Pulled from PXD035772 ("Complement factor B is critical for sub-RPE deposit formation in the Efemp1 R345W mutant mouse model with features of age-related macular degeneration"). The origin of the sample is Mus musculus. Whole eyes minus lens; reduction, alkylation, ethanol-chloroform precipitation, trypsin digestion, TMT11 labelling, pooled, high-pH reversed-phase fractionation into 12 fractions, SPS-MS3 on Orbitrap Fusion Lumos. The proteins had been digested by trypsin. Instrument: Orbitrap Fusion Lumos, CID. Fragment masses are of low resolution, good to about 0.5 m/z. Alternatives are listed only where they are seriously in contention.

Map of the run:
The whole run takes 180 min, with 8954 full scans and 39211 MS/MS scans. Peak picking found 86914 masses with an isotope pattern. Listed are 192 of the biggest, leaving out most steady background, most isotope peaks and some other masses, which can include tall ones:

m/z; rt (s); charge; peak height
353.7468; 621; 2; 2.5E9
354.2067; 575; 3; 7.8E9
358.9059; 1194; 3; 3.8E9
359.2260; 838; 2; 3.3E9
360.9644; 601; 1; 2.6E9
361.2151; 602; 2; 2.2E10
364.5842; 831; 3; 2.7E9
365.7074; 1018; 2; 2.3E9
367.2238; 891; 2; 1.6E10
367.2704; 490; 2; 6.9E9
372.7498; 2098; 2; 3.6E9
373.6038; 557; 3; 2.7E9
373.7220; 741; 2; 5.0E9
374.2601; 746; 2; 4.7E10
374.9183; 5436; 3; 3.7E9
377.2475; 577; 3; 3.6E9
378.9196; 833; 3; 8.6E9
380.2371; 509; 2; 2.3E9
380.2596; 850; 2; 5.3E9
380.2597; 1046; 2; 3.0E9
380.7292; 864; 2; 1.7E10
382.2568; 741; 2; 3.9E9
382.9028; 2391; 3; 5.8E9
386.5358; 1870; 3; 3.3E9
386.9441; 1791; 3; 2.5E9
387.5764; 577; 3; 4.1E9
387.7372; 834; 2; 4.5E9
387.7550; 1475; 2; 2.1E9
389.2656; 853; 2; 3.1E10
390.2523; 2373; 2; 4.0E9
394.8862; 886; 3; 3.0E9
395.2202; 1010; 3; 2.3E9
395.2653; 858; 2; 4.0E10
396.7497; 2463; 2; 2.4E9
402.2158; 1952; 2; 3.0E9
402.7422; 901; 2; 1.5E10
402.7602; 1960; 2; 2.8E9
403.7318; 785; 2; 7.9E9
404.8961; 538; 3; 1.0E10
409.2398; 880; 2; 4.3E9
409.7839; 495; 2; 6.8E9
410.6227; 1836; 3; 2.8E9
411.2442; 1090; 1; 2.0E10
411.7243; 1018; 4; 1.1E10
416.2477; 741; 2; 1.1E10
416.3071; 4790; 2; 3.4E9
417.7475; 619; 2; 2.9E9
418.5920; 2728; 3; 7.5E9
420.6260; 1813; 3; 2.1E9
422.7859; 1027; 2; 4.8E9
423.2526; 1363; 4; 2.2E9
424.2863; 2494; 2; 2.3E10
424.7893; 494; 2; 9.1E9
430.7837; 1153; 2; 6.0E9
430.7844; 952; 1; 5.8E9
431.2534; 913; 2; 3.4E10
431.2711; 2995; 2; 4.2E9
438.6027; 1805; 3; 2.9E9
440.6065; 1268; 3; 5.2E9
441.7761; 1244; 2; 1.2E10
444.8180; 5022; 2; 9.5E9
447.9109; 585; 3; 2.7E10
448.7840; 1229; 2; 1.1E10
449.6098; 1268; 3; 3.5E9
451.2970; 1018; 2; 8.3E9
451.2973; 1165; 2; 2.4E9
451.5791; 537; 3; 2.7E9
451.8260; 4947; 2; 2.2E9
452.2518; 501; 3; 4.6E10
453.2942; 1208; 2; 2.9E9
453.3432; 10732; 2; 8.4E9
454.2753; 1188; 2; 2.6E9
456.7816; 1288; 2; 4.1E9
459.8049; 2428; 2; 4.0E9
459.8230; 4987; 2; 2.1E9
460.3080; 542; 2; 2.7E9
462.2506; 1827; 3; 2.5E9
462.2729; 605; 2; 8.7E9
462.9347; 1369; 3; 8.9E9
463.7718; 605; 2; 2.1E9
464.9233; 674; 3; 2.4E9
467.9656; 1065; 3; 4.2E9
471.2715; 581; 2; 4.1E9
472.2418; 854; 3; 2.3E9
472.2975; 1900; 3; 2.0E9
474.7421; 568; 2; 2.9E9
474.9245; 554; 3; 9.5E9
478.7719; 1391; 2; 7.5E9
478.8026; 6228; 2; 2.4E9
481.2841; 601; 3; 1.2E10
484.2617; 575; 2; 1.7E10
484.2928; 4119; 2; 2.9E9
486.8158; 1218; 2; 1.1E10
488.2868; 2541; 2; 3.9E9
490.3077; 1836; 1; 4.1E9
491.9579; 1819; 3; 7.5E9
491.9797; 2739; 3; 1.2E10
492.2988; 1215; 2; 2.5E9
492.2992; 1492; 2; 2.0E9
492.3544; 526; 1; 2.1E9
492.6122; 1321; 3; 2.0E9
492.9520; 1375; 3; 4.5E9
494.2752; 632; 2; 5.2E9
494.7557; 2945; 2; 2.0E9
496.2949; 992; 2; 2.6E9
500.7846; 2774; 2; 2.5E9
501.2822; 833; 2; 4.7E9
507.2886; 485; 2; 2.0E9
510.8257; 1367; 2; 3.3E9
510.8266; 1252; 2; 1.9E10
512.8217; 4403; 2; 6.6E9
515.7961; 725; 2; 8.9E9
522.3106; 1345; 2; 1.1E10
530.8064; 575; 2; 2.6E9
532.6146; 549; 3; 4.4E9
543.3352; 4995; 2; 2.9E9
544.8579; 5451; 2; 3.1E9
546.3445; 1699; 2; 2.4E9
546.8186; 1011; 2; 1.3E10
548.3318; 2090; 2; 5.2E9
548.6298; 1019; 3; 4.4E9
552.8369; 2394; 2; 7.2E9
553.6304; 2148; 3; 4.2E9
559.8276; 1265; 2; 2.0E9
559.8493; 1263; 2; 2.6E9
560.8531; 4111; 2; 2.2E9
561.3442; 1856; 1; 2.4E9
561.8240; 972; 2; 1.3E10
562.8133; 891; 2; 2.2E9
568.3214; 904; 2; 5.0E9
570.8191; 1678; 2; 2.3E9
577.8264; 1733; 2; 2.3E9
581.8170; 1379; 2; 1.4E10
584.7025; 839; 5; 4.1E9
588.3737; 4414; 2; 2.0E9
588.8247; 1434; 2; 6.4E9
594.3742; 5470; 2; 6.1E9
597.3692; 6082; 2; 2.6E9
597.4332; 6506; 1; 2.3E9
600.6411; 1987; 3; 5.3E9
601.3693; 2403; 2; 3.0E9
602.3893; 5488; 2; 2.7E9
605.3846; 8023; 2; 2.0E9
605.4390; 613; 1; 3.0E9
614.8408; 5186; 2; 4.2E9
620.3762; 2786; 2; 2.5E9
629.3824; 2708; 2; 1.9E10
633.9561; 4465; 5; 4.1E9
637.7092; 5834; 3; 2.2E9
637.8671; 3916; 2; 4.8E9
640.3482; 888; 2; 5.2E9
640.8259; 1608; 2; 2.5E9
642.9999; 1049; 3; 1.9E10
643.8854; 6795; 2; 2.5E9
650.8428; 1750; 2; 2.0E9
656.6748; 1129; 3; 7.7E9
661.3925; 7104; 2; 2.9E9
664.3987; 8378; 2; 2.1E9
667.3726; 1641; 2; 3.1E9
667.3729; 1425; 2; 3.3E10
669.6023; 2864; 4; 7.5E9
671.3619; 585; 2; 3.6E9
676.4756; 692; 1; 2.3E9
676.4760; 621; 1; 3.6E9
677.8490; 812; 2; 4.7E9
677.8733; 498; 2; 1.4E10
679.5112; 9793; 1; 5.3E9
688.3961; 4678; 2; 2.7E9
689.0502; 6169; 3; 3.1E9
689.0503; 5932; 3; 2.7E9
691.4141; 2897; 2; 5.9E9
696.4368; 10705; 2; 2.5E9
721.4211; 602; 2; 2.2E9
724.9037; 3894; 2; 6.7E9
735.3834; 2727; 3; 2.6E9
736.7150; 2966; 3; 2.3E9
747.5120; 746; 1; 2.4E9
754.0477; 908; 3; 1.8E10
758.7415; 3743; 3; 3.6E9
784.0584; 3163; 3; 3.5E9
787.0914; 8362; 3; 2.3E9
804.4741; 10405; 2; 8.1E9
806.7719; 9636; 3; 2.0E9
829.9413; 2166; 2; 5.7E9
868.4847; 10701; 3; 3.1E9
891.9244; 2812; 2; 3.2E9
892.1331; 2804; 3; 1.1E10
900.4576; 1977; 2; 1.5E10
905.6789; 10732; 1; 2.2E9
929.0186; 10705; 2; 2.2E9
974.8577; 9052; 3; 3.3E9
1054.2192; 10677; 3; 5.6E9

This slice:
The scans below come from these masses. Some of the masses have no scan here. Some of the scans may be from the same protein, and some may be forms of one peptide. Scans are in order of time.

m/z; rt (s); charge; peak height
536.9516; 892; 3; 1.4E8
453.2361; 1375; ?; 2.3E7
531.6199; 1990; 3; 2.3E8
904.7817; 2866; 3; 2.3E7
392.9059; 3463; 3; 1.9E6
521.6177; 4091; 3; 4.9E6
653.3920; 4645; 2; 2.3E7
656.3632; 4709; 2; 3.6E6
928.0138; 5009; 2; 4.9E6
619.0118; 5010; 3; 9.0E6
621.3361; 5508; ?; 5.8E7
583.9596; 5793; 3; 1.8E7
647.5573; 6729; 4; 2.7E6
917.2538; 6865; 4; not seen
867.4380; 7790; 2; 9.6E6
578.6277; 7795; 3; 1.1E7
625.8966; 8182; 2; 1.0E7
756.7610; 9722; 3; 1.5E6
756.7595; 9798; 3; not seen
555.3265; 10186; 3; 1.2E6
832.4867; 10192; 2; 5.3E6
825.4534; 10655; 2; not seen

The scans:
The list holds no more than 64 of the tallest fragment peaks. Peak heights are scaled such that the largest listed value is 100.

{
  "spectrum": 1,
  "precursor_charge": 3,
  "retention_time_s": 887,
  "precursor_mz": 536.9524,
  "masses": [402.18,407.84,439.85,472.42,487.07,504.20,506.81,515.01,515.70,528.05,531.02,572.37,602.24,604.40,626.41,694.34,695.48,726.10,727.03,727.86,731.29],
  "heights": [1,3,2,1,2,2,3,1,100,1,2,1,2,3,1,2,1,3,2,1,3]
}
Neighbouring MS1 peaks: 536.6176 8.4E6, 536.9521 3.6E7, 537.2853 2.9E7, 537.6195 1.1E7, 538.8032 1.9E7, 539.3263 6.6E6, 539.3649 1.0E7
Best hit: (tmt)-GDAEEM(ox)AQRK(tmt)
Reliability: 90%
Protein: Band 4.1-like protein 2 (Epb41l2, O70318)
Identified fragments: 504.20 -> y6++, 604.40 -> y8++

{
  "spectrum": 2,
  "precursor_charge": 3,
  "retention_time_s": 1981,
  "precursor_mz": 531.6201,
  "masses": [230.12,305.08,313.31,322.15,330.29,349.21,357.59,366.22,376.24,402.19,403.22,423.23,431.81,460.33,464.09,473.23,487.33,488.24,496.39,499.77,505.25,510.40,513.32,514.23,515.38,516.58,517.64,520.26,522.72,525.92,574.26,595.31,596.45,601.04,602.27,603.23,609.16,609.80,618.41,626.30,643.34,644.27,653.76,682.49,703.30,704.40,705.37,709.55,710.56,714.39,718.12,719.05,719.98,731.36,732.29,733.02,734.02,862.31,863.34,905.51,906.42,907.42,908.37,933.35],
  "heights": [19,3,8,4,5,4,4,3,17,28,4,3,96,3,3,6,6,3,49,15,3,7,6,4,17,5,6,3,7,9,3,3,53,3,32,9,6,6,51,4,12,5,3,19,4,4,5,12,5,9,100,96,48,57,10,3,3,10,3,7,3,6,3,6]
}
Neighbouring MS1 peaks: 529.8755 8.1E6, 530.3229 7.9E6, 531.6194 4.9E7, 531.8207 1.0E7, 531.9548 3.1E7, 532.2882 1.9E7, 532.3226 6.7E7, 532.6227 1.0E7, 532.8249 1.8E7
Best hit: (tmt)-GDAEEMAQRK(tmt)
Reliability: 99%
Protein: Band 4.1-like protein 2 (Epb41l2, O70318)
Identified fragments: 376.24 -> y1, 402.19 -> b2, 403.22 -> b2 isotope, 431.81 -> b6++ or y5++, 473.23 -> b3, 496.39 -> y6++, 515.38 -> y2-NH3, 525.92 -> prec-H2O+++, 596.45 -> y8++, 602.27 -> b4, 603.23 -> b4 isotope, 643.34 -> y3-NH3, 644.27 -> y3-NH3 isotope, 653.76 -> y9++, 714.39 -> y4-NH3, 731.36 -> y4 or b5, 862.31 -> b6, 863.34 -> b6 isotope, 933.35 -> b7

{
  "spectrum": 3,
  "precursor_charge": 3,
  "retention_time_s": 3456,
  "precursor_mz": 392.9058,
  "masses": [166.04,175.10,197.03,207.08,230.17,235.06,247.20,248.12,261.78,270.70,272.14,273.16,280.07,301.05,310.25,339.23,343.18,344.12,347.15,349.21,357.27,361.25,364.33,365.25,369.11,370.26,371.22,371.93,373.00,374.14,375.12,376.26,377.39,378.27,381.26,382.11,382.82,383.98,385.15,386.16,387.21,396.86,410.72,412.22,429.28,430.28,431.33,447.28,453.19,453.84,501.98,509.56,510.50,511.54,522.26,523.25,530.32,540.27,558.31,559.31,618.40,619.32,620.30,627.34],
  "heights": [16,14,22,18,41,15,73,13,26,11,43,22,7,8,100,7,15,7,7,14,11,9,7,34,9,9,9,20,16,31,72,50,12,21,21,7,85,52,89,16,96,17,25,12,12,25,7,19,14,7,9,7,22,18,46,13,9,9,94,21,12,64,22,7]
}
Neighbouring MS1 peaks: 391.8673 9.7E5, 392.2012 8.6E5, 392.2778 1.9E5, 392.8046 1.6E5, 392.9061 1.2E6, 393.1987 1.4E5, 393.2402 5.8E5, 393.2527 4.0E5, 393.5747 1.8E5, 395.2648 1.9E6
Best hit: (tmt)-LSQPHLPR
Reliability: 99%
Protein: PHD finger protein 3 (Phf3, B2RQG2)
Identified fragments: 175.10 -> y1, 261.78 -> y4++, 272.14 -> y2, 310.25 -> y5++, 343.18 -> b1, 374.14 -> y6++, 385.15 -> y3, 386.16 -> y3 isotope, 387.21 -> prec-H2O+++, 396.86 -> b5++, 412.22 -> b2-H2O, 430.28 -> b2, 431.33 -> b2 isotope, 453.19 -> b6++, 501.98 -> b7++, 522.26 -> y4, 523.25 -> y4 isotope, 530.32 -> a3, 540.27 -> b3-H2O, 558.31 -> b3, 559.31 -> b3 isotope, 619.32 -> y5, 620.30 -> y5 isotope

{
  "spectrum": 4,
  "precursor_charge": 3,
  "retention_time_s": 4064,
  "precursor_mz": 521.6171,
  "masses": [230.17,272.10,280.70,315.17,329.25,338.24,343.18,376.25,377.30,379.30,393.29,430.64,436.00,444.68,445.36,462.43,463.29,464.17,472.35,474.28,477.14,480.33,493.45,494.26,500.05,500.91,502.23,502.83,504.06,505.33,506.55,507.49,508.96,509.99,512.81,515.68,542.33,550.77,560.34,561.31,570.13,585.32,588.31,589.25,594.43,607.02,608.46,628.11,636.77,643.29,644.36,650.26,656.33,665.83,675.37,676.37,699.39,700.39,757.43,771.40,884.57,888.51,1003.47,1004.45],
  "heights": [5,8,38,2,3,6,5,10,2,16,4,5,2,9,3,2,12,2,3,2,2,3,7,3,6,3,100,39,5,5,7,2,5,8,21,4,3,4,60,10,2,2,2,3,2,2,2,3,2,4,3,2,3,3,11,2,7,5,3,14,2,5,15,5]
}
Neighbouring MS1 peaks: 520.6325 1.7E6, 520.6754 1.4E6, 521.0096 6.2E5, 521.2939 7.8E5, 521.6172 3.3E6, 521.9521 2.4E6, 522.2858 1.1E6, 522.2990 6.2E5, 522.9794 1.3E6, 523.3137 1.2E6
Best hit: (tmt)-HIYNMDPSK(tmt)
Reliability: 99%
Protein: Laminin subunit alpha-4 (Lama4, P97927)
Identified fragments: 280.70 -> y3++, 338.24 -> y4++, 376.25 -> y1, 377.30 -> y1 isotope, 379.30 -> b4++, 444.68 -> b5++, 463.29 -> y2, 464.17 -> y2 isotope, 480.33 -> b2, 502.23 -> b6++, 550.77 -> b7++, 560.34 -> y3, 561.31 -> y3 isotope, 594.43 -> b8++, 643.29 -> b3, 675.37 -> y4, 676.37 -> y4 isotope, 757.43 -> b4, 888.51 -> b5, 1003.47 -> b6, 1004.45 -> b6 isotope

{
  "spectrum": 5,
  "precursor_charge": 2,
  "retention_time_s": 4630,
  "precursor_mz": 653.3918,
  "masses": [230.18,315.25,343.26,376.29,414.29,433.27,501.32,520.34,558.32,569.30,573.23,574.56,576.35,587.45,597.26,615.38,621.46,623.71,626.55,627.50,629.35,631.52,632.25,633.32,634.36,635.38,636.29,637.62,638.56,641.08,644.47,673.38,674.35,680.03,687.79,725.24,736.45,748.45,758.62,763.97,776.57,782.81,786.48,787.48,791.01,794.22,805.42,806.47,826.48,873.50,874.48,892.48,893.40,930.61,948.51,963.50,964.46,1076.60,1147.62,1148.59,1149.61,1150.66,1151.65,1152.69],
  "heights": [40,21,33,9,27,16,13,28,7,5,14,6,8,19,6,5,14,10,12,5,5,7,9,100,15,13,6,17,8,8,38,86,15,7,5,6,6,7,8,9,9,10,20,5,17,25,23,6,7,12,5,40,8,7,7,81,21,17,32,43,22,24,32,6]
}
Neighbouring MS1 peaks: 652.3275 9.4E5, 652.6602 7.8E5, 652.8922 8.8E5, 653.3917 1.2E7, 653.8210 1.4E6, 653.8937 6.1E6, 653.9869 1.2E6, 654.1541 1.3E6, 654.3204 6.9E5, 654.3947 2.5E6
Best hit: (tmt)-IASGDISGK(tmt)
Reliability: 99%
Protein: WD repeat-containing protein 1 (Wdr1, O88342)
Identified fragments: 315.25 -> a1, 343.26 -> b1, 376.29 -> y1, 414.29 -> b2, 433.27 -> y2, 501.32 -> b3, 520.34 -> y3, 558.32 -> b4, 615.38 -> y4-H2O, 633.32 -> y4, 634.36 -> y4 isotope, 644.47 -> prec-H2O++, 673.38 -> b5, 674.35 -> b5 isotope, 748.45 -> y5, 786.48 -> b6, 805.42 -> y6, 806.47 -> y6 isotope, 873.50 -> b7, 892.48 -> y7, 893.40 -> y7 isotope, 930.61 -> b8, 963.50 -> y8, 964.46 -> y8 isotope

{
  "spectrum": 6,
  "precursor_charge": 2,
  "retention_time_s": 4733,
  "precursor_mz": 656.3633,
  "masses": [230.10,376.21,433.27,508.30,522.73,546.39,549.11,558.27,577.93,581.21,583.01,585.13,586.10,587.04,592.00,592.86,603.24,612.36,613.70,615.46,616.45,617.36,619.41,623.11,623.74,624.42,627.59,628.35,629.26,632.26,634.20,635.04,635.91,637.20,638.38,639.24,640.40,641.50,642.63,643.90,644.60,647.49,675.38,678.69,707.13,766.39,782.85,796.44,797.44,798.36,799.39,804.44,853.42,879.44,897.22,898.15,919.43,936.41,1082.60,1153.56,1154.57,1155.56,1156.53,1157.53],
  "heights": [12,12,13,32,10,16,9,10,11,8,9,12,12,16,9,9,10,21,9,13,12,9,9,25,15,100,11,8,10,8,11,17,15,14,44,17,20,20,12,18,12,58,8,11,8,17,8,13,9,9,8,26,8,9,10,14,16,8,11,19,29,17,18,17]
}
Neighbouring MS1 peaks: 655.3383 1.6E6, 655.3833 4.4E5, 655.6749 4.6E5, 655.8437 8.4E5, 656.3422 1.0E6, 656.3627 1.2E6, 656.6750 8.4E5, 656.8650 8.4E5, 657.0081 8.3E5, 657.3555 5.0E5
Best hit: (tmt)-YDEELGK(tmt)
Reliability: 99%
Protein: SPATS2-like protein (Spats2l, Q91WJ7)
Identified fragments: 376.21 -> y1, 433.27 -> y2, 508.30 -> b2, 546.39 -> y3, 637.20 -> b3, 647.49 -> prec-H2O++, 675.38 -> y4, 766.39 -> b4, 804.44 -> y5, 879.44 -> b5, 919.43 -> y6, 936.41 -> b6

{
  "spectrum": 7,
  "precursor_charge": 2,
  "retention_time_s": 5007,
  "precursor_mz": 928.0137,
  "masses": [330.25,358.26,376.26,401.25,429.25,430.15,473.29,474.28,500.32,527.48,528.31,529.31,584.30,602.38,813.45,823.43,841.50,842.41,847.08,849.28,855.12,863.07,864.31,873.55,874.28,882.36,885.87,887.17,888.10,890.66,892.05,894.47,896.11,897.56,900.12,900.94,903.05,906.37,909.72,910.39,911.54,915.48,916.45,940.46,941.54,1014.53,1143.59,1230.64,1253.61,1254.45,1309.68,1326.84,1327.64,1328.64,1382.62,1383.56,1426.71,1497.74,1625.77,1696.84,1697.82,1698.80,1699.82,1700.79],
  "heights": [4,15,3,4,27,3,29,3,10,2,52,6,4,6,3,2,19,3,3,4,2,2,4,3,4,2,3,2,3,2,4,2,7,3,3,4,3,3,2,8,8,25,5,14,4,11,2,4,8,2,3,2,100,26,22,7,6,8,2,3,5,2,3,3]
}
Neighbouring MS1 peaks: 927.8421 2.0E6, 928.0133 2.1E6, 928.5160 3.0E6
Best hit: (tmt)-QAVPSEVPSEEPK(tmt)
Reliability: 99%
Protein: Eukaryotic translation initiation factor 2A (Eif2a, Q8BJW6)
Identified fragments: 330.25 -> a1, 358.26 -> b1 or y1-H2O, 376.26 -> y1, 401.25 -> a2, 429.25 -> b2, 430.15 -> b2 isotope, 473.29 -> y2, 474.28 -> y2 isotope, 500.32 -> a3, 528.31 -> b3, 529.31 -> b3 isotope, 584.30 -> y3-H2O, 602.38 -> y3, 813.45 -> a6, 823.43 -> b6-H2O, 841.50 -> b6, 842.41 -> b6 isotope, 897.56 -> y6-H2O, 915.48 -> y6, 916.45 -> y6 isotope, 940.46 -> b7, 941.54 -> b7 isotope, 1014.53 -> y7, 1143.59 -> y8, 1230.64 -> y9, 1253.61 -> b10, 1254.45 -> b10 isotope, 1309.68 -> y10-H2O, 1327.64 -> y10, 1328.64 -> y10 isotope, 1382.62 -> b11, 1383.56 -> b11 isotope, 1426.71 -> y11, 1497.74 -> y12

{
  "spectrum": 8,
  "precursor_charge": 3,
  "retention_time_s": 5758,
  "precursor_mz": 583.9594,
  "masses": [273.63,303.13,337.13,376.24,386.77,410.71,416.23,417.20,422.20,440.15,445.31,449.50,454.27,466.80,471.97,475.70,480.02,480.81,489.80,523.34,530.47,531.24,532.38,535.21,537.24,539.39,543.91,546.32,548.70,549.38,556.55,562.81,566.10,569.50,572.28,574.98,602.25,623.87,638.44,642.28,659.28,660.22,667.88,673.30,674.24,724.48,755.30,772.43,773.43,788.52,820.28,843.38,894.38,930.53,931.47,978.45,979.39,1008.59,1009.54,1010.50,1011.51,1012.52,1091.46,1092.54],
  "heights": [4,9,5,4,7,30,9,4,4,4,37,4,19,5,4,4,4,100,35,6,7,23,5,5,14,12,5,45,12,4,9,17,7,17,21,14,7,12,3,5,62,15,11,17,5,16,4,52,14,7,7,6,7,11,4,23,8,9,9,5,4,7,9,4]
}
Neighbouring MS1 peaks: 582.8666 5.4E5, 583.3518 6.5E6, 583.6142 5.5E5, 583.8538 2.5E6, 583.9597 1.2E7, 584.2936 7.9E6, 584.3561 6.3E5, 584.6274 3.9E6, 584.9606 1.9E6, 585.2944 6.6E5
Best hit: (tmt)-EDQAM(ox)SAIQDLQR
Reliability: 99%
Protein: Myocilin (Myoc, O70624)
Identified fragments: 303.13 -> y2, 386.77 -> y6++, 410.71 -> b5++, 416.23 -> y3, 422.20 -> y7++, 445.31 -> b6-H2O++, 454.27 -> b6++, 480.81 -> b7-H2O++, 489.80 -> b7++, 531.24 -> y4, 532.38 -> y4 isotope, 537.24 -> b8-H2O++, 539.39 -> y9++, 546.32 -> b8++, 574.98 -> y10++, 602.25 -> b3, 642.28 -> y5-NH3, 659.28 -> y5, 660.22 -> y5 isotope, 667.88 -> b10++, 673.30 -> b4, 674.24 -> b4 isotope, 724.48 -> b11++, 772.43 -> y6, 773.43 -> y6 isotope, 788.52 -> b12++, 820.28 -> b5, 843.38 -> y7, 930.53 -> y8, 931.47 -> y8 isotope, 978.45 -> b7, 979.39 -> b7 isotope, 1091.46 -> b8, 1092.54 -> b8 isotope

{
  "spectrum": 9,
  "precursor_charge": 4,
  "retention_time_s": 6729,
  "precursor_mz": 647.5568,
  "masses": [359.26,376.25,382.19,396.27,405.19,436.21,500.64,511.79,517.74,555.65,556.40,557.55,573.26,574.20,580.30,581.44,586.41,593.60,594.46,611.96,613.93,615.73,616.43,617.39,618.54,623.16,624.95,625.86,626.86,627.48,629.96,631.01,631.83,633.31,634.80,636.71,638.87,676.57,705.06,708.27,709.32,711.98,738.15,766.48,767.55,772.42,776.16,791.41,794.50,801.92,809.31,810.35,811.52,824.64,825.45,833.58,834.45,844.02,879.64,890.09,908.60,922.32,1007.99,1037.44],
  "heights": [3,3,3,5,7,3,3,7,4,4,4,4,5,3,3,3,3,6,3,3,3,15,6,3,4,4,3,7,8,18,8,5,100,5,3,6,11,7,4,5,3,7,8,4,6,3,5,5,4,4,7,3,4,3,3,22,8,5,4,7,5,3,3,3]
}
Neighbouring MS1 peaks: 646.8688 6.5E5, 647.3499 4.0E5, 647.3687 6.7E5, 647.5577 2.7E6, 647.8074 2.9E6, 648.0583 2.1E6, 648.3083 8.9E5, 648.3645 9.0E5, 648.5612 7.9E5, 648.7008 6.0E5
Best hit: (tmt)-ESM(ox)DTIDQATHLVEQAHNM(ox)R
Reliability: 99%
Protein: Laminin subunit alpha-4 (Lama4, P97927)
Identified fragments: 359.26 -> b1, 436.21 -> y3, 573.26 -> y4, 627.48 -> y16+++, 708.27 -> b4, 709.32 -> b4 isotope, 738.15 -> b11++, 772.42 -> y6, 809.31 -> b5, 810.35 -> b5 isotope, 833.58 -> y14++, 1037.44 -> b7

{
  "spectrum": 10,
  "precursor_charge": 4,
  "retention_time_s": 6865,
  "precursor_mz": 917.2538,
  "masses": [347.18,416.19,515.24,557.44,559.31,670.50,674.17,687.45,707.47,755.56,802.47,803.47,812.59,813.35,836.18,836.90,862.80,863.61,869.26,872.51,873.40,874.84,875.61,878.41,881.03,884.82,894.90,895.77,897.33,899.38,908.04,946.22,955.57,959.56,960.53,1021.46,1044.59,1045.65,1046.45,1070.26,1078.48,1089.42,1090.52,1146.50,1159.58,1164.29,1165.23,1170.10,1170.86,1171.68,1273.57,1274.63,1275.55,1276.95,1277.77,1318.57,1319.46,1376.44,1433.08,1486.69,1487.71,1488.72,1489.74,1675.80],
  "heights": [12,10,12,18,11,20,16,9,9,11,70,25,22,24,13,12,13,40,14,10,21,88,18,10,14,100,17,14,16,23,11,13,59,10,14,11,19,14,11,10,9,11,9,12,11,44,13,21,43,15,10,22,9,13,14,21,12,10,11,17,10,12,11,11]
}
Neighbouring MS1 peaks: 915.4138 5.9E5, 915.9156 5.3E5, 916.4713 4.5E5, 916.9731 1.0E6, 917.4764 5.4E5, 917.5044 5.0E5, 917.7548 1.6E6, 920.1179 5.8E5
Best hit: (tmt)-SITPQK(tmt)PEPK(tmt)PETGSGNADEIPSSVVASR
Reliability: 99%
Protein: Oligophrenin-1 (Ophn1, Q99J31)
Identified fragments: 557.44 -> b6++, 670.50 -> b8++, 687.45 -> y7-H2O, 802.47 -> y8, 803.47 -> y8 isotope, 874.84 -> b19+++, 946.22 -> b11++, 955.57 -> b21+++, 1044.59 -> y10, 1045.65 -> y10 isotope, 1159.58 -> y11, 1164.29 -> y21++, 1376.44 -> b20++, 1433.08 -> b21++, 1488.72 -> y15, 1489.74 -> y15 isotope, 1675.80 -> y28++

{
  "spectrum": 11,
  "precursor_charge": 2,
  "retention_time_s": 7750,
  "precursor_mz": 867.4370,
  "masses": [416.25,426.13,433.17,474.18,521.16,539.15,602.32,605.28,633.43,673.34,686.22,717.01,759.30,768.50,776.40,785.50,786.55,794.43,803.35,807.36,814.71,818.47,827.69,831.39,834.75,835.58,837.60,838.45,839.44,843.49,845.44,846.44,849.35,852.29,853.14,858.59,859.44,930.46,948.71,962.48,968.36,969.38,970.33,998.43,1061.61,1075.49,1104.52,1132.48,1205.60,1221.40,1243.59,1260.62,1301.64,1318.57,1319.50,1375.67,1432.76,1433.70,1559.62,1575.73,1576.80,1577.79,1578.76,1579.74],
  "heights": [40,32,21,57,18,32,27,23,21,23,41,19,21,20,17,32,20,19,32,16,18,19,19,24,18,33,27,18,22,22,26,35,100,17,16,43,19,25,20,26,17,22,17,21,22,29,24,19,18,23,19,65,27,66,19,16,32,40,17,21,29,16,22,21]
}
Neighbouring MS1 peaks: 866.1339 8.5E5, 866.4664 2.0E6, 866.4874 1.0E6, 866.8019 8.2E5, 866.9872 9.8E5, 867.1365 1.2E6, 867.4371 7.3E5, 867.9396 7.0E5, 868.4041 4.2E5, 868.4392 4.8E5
Compared with scan 8, the neutral mass is about 16.00 Da lighter. The peaks in common include that scan's b3, b4, y3, y7 and y8. Shifted by that mass: that scan's b7 to 962.48, b8 to 1075.49.
Best hit: (tmt)-EDQAMSAIQDLQR
Reliability: 99%
Protein: Myocilin (Myoc, O70624)
Identified fragments: 416.25 -> y3, 474.18 -> b2, 602.32 -> b3, 673.34 -> b4, 776.40 -> a5, 843.49 -> y7, 858.59 -> prec-H2O++, 930.46 -> y8, 962.48 -> b7, 1061.61 -> y9, 1075.49 -> b8, 1132.48 -> y10, 1243.59 -> y11-NH3, 1260.62 -> y11, 1301.64 -> b10-NH3, 1318.57 -> b10, 1319.50 -> b10 isotope, 1375.67 -> y12, 1559.62 -> b12

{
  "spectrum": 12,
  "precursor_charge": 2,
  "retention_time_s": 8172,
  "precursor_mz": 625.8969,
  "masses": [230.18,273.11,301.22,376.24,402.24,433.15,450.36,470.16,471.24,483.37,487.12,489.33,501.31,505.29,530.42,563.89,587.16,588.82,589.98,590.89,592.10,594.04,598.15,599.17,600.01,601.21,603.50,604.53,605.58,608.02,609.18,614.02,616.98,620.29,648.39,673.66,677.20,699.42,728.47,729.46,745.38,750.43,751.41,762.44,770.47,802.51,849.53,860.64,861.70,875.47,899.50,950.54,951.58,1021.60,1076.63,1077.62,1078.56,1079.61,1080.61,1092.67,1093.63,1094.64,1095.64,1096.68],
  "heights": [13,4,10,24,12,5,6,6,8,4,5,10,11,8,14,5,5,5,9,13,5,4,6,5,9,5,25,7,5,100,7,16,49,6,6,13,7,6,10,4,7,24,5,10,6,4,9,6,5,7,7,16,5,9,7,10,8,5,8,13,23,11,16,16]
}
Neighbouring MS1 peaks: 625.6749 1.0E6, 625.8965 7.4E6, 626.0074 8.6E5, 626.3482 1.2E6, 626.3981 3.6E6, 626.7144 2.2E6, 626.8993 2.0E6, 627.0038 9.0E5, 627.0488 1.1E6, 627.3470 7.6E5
Best hit: (tmt)-ATVFNLK(tmt)
Reliability: 99%
Protein: Eukaryotic translation initiation factor 2A (Eif2a, Q8BJW6)
Identified fragments: 273.11 -> a1, 301.22 -> b1, 376.24 -> y1, 402.24 -> b2, 471.24 -> y2-H2O, 483.37 -> b3-H2O, 489.33 -> y2, 501.31 -> b3, 603.50 -> y3, 604.53 -> y3 isotope, 616.98 -> prec-H2O++, 648.39 -> b4, 745.38 -> b5-NH3, 750.43 -> y4, 751.41 -> y4 isotope, 762.44 -> b5, 849.53 -> y5, 875.47 -> b6, 950.54 -> y6, 951.58 -> y6 isotope

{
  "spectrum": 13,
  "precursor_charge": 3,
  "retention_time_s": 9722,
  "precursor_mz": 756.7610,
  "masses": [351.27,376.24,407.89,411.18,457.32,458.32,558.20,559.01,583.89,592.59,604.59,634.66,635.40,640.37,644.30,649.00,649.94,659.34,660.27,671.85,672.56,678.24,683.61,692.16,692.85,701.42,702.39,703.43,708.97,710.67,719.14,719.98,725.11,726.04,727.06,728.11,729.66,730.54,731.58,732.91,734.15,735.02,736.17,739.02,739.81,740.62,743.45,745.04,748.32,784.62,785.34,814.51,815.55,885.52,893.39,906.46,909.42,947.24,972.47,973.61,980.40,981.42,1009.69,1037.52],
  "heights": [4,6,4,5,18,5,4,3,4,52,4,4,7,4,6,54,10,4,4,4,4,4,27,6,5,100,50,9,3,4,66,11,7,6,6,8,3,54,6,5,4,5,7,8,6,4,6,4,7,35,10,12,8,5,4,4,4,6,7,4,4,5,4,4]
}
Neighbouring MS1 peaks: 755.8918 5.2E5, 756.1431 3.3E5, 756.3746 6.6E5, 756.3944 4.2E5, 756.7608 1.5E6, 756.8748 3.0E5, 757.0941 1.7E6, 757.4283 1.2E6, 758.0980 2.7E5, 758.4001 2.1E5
Best hit: (tmt)-NLPPQEQM(ox)ISALPDIK(tmt)
Reliability: 99%
Protein: Protein phosphatase 1G (Ppm1g, Q61074)
Identified fragments: 376.24 -> y1, 457.32 -> b2, 458.32 -> b2 isotope, 592.59 -> b8++, 649.00 -> b9++, 683.61 -> b10-H2O++, 701.42 -> y4, 702.39 -> y4 isotope, 719.14 -> b11-H2O++, 728.11 -> b11++, 784.62 -> b12++, 814.51 -> y5, 815.55 -> y5 isotope, 885.52 -> y6, 906.46 -> y14++

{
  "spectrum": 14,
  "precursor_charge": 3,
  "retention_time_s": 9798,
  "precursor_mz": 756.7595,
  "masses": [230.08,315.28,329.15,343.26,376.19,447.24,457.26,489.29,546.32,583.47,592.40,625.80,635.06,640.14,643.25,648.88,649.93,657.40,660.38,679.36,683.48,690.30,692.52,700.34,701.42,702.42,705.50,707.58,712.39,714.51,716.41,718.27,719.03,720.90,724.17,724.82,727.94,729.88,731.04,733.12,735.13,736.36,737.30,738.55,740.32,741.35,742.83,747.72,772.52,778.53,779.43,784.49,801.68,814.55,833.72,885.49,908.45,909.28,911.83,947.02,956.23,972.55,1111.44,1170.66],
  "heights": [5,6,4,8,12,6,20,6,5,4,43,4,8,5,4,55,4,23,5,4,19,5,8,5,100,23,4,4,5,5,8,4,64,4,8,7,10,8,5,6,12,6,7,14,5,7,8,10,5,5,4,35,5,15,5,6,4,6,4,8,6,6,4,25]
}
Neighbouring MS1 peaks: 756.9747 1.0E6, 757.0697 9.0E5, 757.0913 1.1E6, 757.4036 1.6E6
The same precursor as scan 13. Shared peaks include that scan's b8++, b9++, b11++, b12++, y1, y4, y5 and y6.
Best hit: (tmt)-NLPPQEQM(ox)ISALPDIK(tmt)
Reliability: 99%
Protein: Protein phosphatase 1G (Ppm1g, Q61074)
Identified fragments: 376.19 -> y1, 457.26 -> b2, 489.29 -> y2, 592.40 -> b8++, 648.88 -> b9++, 683.48 -> b10-H2O++ or y4-H2O, 692.52 -> b10++, 701.42 -> y4, 702.42 -> y4 isotope, 719.03 -> b11-H2O++, 727.94 -> b11++, 784.49 -> b12++, 814.55 -> y5, 885.49 -> y6, 908.45 -> b6, 947.02 -> b15++, 972.55 -> y7

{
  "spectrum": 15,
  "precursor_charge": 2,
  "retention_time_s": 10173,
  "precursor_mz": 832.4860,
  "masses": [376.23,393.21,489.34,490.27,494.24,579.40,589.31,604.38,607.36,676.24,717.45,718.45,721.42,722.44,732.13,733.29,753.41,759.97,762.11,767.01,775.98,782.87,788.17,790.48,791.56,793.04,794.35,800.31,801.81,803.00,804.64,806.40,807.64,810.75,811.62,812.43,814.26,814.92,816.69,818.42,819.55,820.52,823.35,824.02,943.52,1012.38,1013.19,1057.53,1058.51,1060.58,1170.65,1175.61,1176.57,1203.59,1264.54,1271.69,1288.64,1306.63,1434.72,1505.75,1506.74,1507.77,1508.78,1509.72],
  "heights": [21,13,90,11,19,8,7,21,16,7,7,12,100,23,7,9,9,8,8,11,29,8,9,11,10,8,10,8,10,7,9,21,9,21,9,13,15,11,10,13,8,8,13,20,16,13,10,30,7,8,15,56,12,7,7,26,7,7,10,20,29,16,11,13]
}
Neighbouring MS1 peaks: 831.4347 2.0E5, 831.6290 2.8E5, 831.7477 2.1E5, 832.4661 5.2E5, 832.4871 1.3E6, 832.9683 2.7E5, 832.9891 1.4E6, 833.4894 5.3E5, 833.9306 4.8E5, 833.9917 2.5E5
Best hit: (tmt)-YTINIPEDLK(tmt)
Reliability: 98%
Protein: Cytoplasmic aconitate hydratase (Aco1, P28271)
Identified fragments: 376.23 -> y1, 393.21 -> b1, 489.34 -> y2, 490.27 -> y2 isotope, 494.24 -> b2, 579.40 -> a3, 589.31 -> b3-H2O, 604.38 -> y3, 607.36 -> b3, 721.42 -> b4, 722.44 -> b4 isotope, 733.29 -> y4, 812.43 -> y5-H2O, 823.35 -> prec-H2O++, 943.52 -> y6, 1057.53 -> y7, 1058.51 -> y7 isotope, 1060.58 -> b7, 1170.65 -> y8, 1175.61 -> b8, 1176.57 -> b8 isotope, 1271.69 -> y9, 1288.64 -> b9

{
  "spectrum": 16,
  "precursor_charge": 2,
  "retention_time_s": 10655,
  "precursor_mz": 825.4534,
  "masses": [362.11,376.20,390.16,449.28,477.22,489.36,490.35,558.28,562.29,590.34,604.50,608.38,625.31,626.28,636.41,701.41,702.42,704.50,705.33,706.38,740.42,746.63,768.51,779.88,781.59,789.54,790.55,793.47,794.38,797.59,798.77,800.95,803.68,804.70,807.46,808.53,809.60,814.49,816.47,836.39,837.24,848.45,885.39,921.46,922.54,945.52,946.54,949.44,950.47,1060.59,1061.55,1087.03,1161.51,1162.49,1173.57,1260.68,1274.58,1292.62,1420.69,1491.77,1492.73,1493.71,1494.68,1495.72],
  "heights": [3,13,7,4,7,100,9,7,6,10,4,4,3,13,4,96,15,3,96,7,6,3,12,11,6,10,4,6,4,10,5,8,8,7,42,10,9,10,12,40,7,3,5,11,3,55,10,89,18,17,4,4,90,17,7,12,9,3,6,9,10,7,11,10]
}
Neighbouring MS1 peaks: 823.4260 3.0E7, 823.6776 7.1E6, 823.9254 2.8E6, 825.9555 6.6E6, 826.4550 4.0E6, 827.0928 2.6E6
Best hit: (tmt)-C(cam)SLDMIPDLK(tmt)
Reliability: 99%
Protein: Myoferlin (Myof, Q69ZN7)
Identified fragments: 362.11 -> a1, 376.20 -> y1, 390.16 -> b1, 449.28 -> a2, 477.22 -> b2, 489.36 -> y2, 490.35 -> y2 isotope, 562.29 -> a3, 590.34 -> b3, 604.50 -> y3, 701.41 -> y4, 702.42 -> y4 isotope, 705.33 -> b4, 706.38 -> b4 isotope, 814.49 -> y5, 816.47 -> prec-H2O++, 836.39 -> b5, 837.24 -> b5 isotope, 921.46 -> a6, 945.52 -> y6, 946.54 -> y6 isotope, 949.44 -> b6, 950.47 -> b6 isotope, 1060.59 -> y7, 1061.55 -> y7 isotope, 1161.51 -> b8, 1162.49 -> b8 isotope, 1173.57 -> y8, 1260.68 -> y9, 1274.58 -> b9

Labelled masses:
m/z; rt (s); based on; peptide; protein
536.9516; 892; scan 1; (tmt)-GDAEEM(ox)AQRK(tmt); Epb41l2
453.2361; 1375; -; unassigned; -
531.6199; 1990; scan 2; (tmt)-GDAEEMAQRK(tmt); Epb41l2
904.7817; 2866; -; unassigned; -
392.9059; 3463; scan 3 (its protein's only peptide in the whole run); (tmt)-LSQPHLPR; Phf3 (rests on one peptide)
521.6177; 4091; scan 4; (tmt)-HIYNMDPSK(tmt); Lama4
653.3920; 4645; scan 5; (tmt)-IASGDISGK(tmt); Wdr1
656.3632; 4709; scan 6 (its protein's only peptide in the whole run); (tmt)-YDEELGK(tmt); Spats2l (rests on one peptide)
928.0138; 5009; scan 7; (tmt)-QAVPSEVPSEEPK(tmt); Eif2a
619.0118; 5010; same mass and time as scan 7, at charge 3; (tmt)-QAVPSEVPSEEPK(tmt); Eif2a
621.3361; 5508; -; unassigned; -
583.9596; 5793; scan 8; (tmt)-EDQAM(ox)SAIQDLQR; Myoc
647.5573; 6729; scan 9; (tmt)-ESM(ox)DTIDQATHLVEQAHNM(ox)R; Lama4
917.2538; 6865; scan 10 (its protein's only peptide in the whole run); (tmt)-SITPQK(tmt)PEPK(tmt)PETGSGNADEIPSSVVASR; Ophn1 (rests on one peptide)
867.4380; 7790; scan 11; (tmt)-EDQAMSAIQDLQR; Myoc
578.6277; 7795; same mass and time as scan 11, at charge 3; (tmt)-EDQAMSAIQDLQR; Myoc
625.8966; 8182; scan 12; (tmt)-ATVFNLK(tmt); Eif2a
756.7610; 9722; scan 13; (tmt)-NLPPQEQM(ox)ISALPDIK(tmt); Ppm1g
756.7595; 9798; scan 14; (tmt)-NLPPQEQM(ox)ISALPDIK(tmt); Ppm1g
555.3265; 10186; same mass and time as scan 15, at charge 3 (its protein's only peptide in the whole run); (tmt)-YTINIPEDLK(tmt); Aco1 (rests on one peptide)
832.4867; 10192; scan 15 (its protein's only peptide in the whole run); (tmt)-YTINIPEDLK(tmt); Aco1 (rests on one peptide)
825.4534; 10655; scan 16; (tmt)-C(cam)SLDMIPDLK(tmt); Myof

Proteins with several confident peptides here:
- Scans 4 and 9: 2 peptides of Laminin subunit alpha-4 (Lama4, P97927). These scans cover residues 366-385 and 1018-1026 of its 1816 residues.
- Scans 7 and 12: 2 peptides of Eukaryotic translation initiation factor 2A (Eif2a, Q8BJW6). These scans cover residues 299-305 and 429-441 of its 581 residues.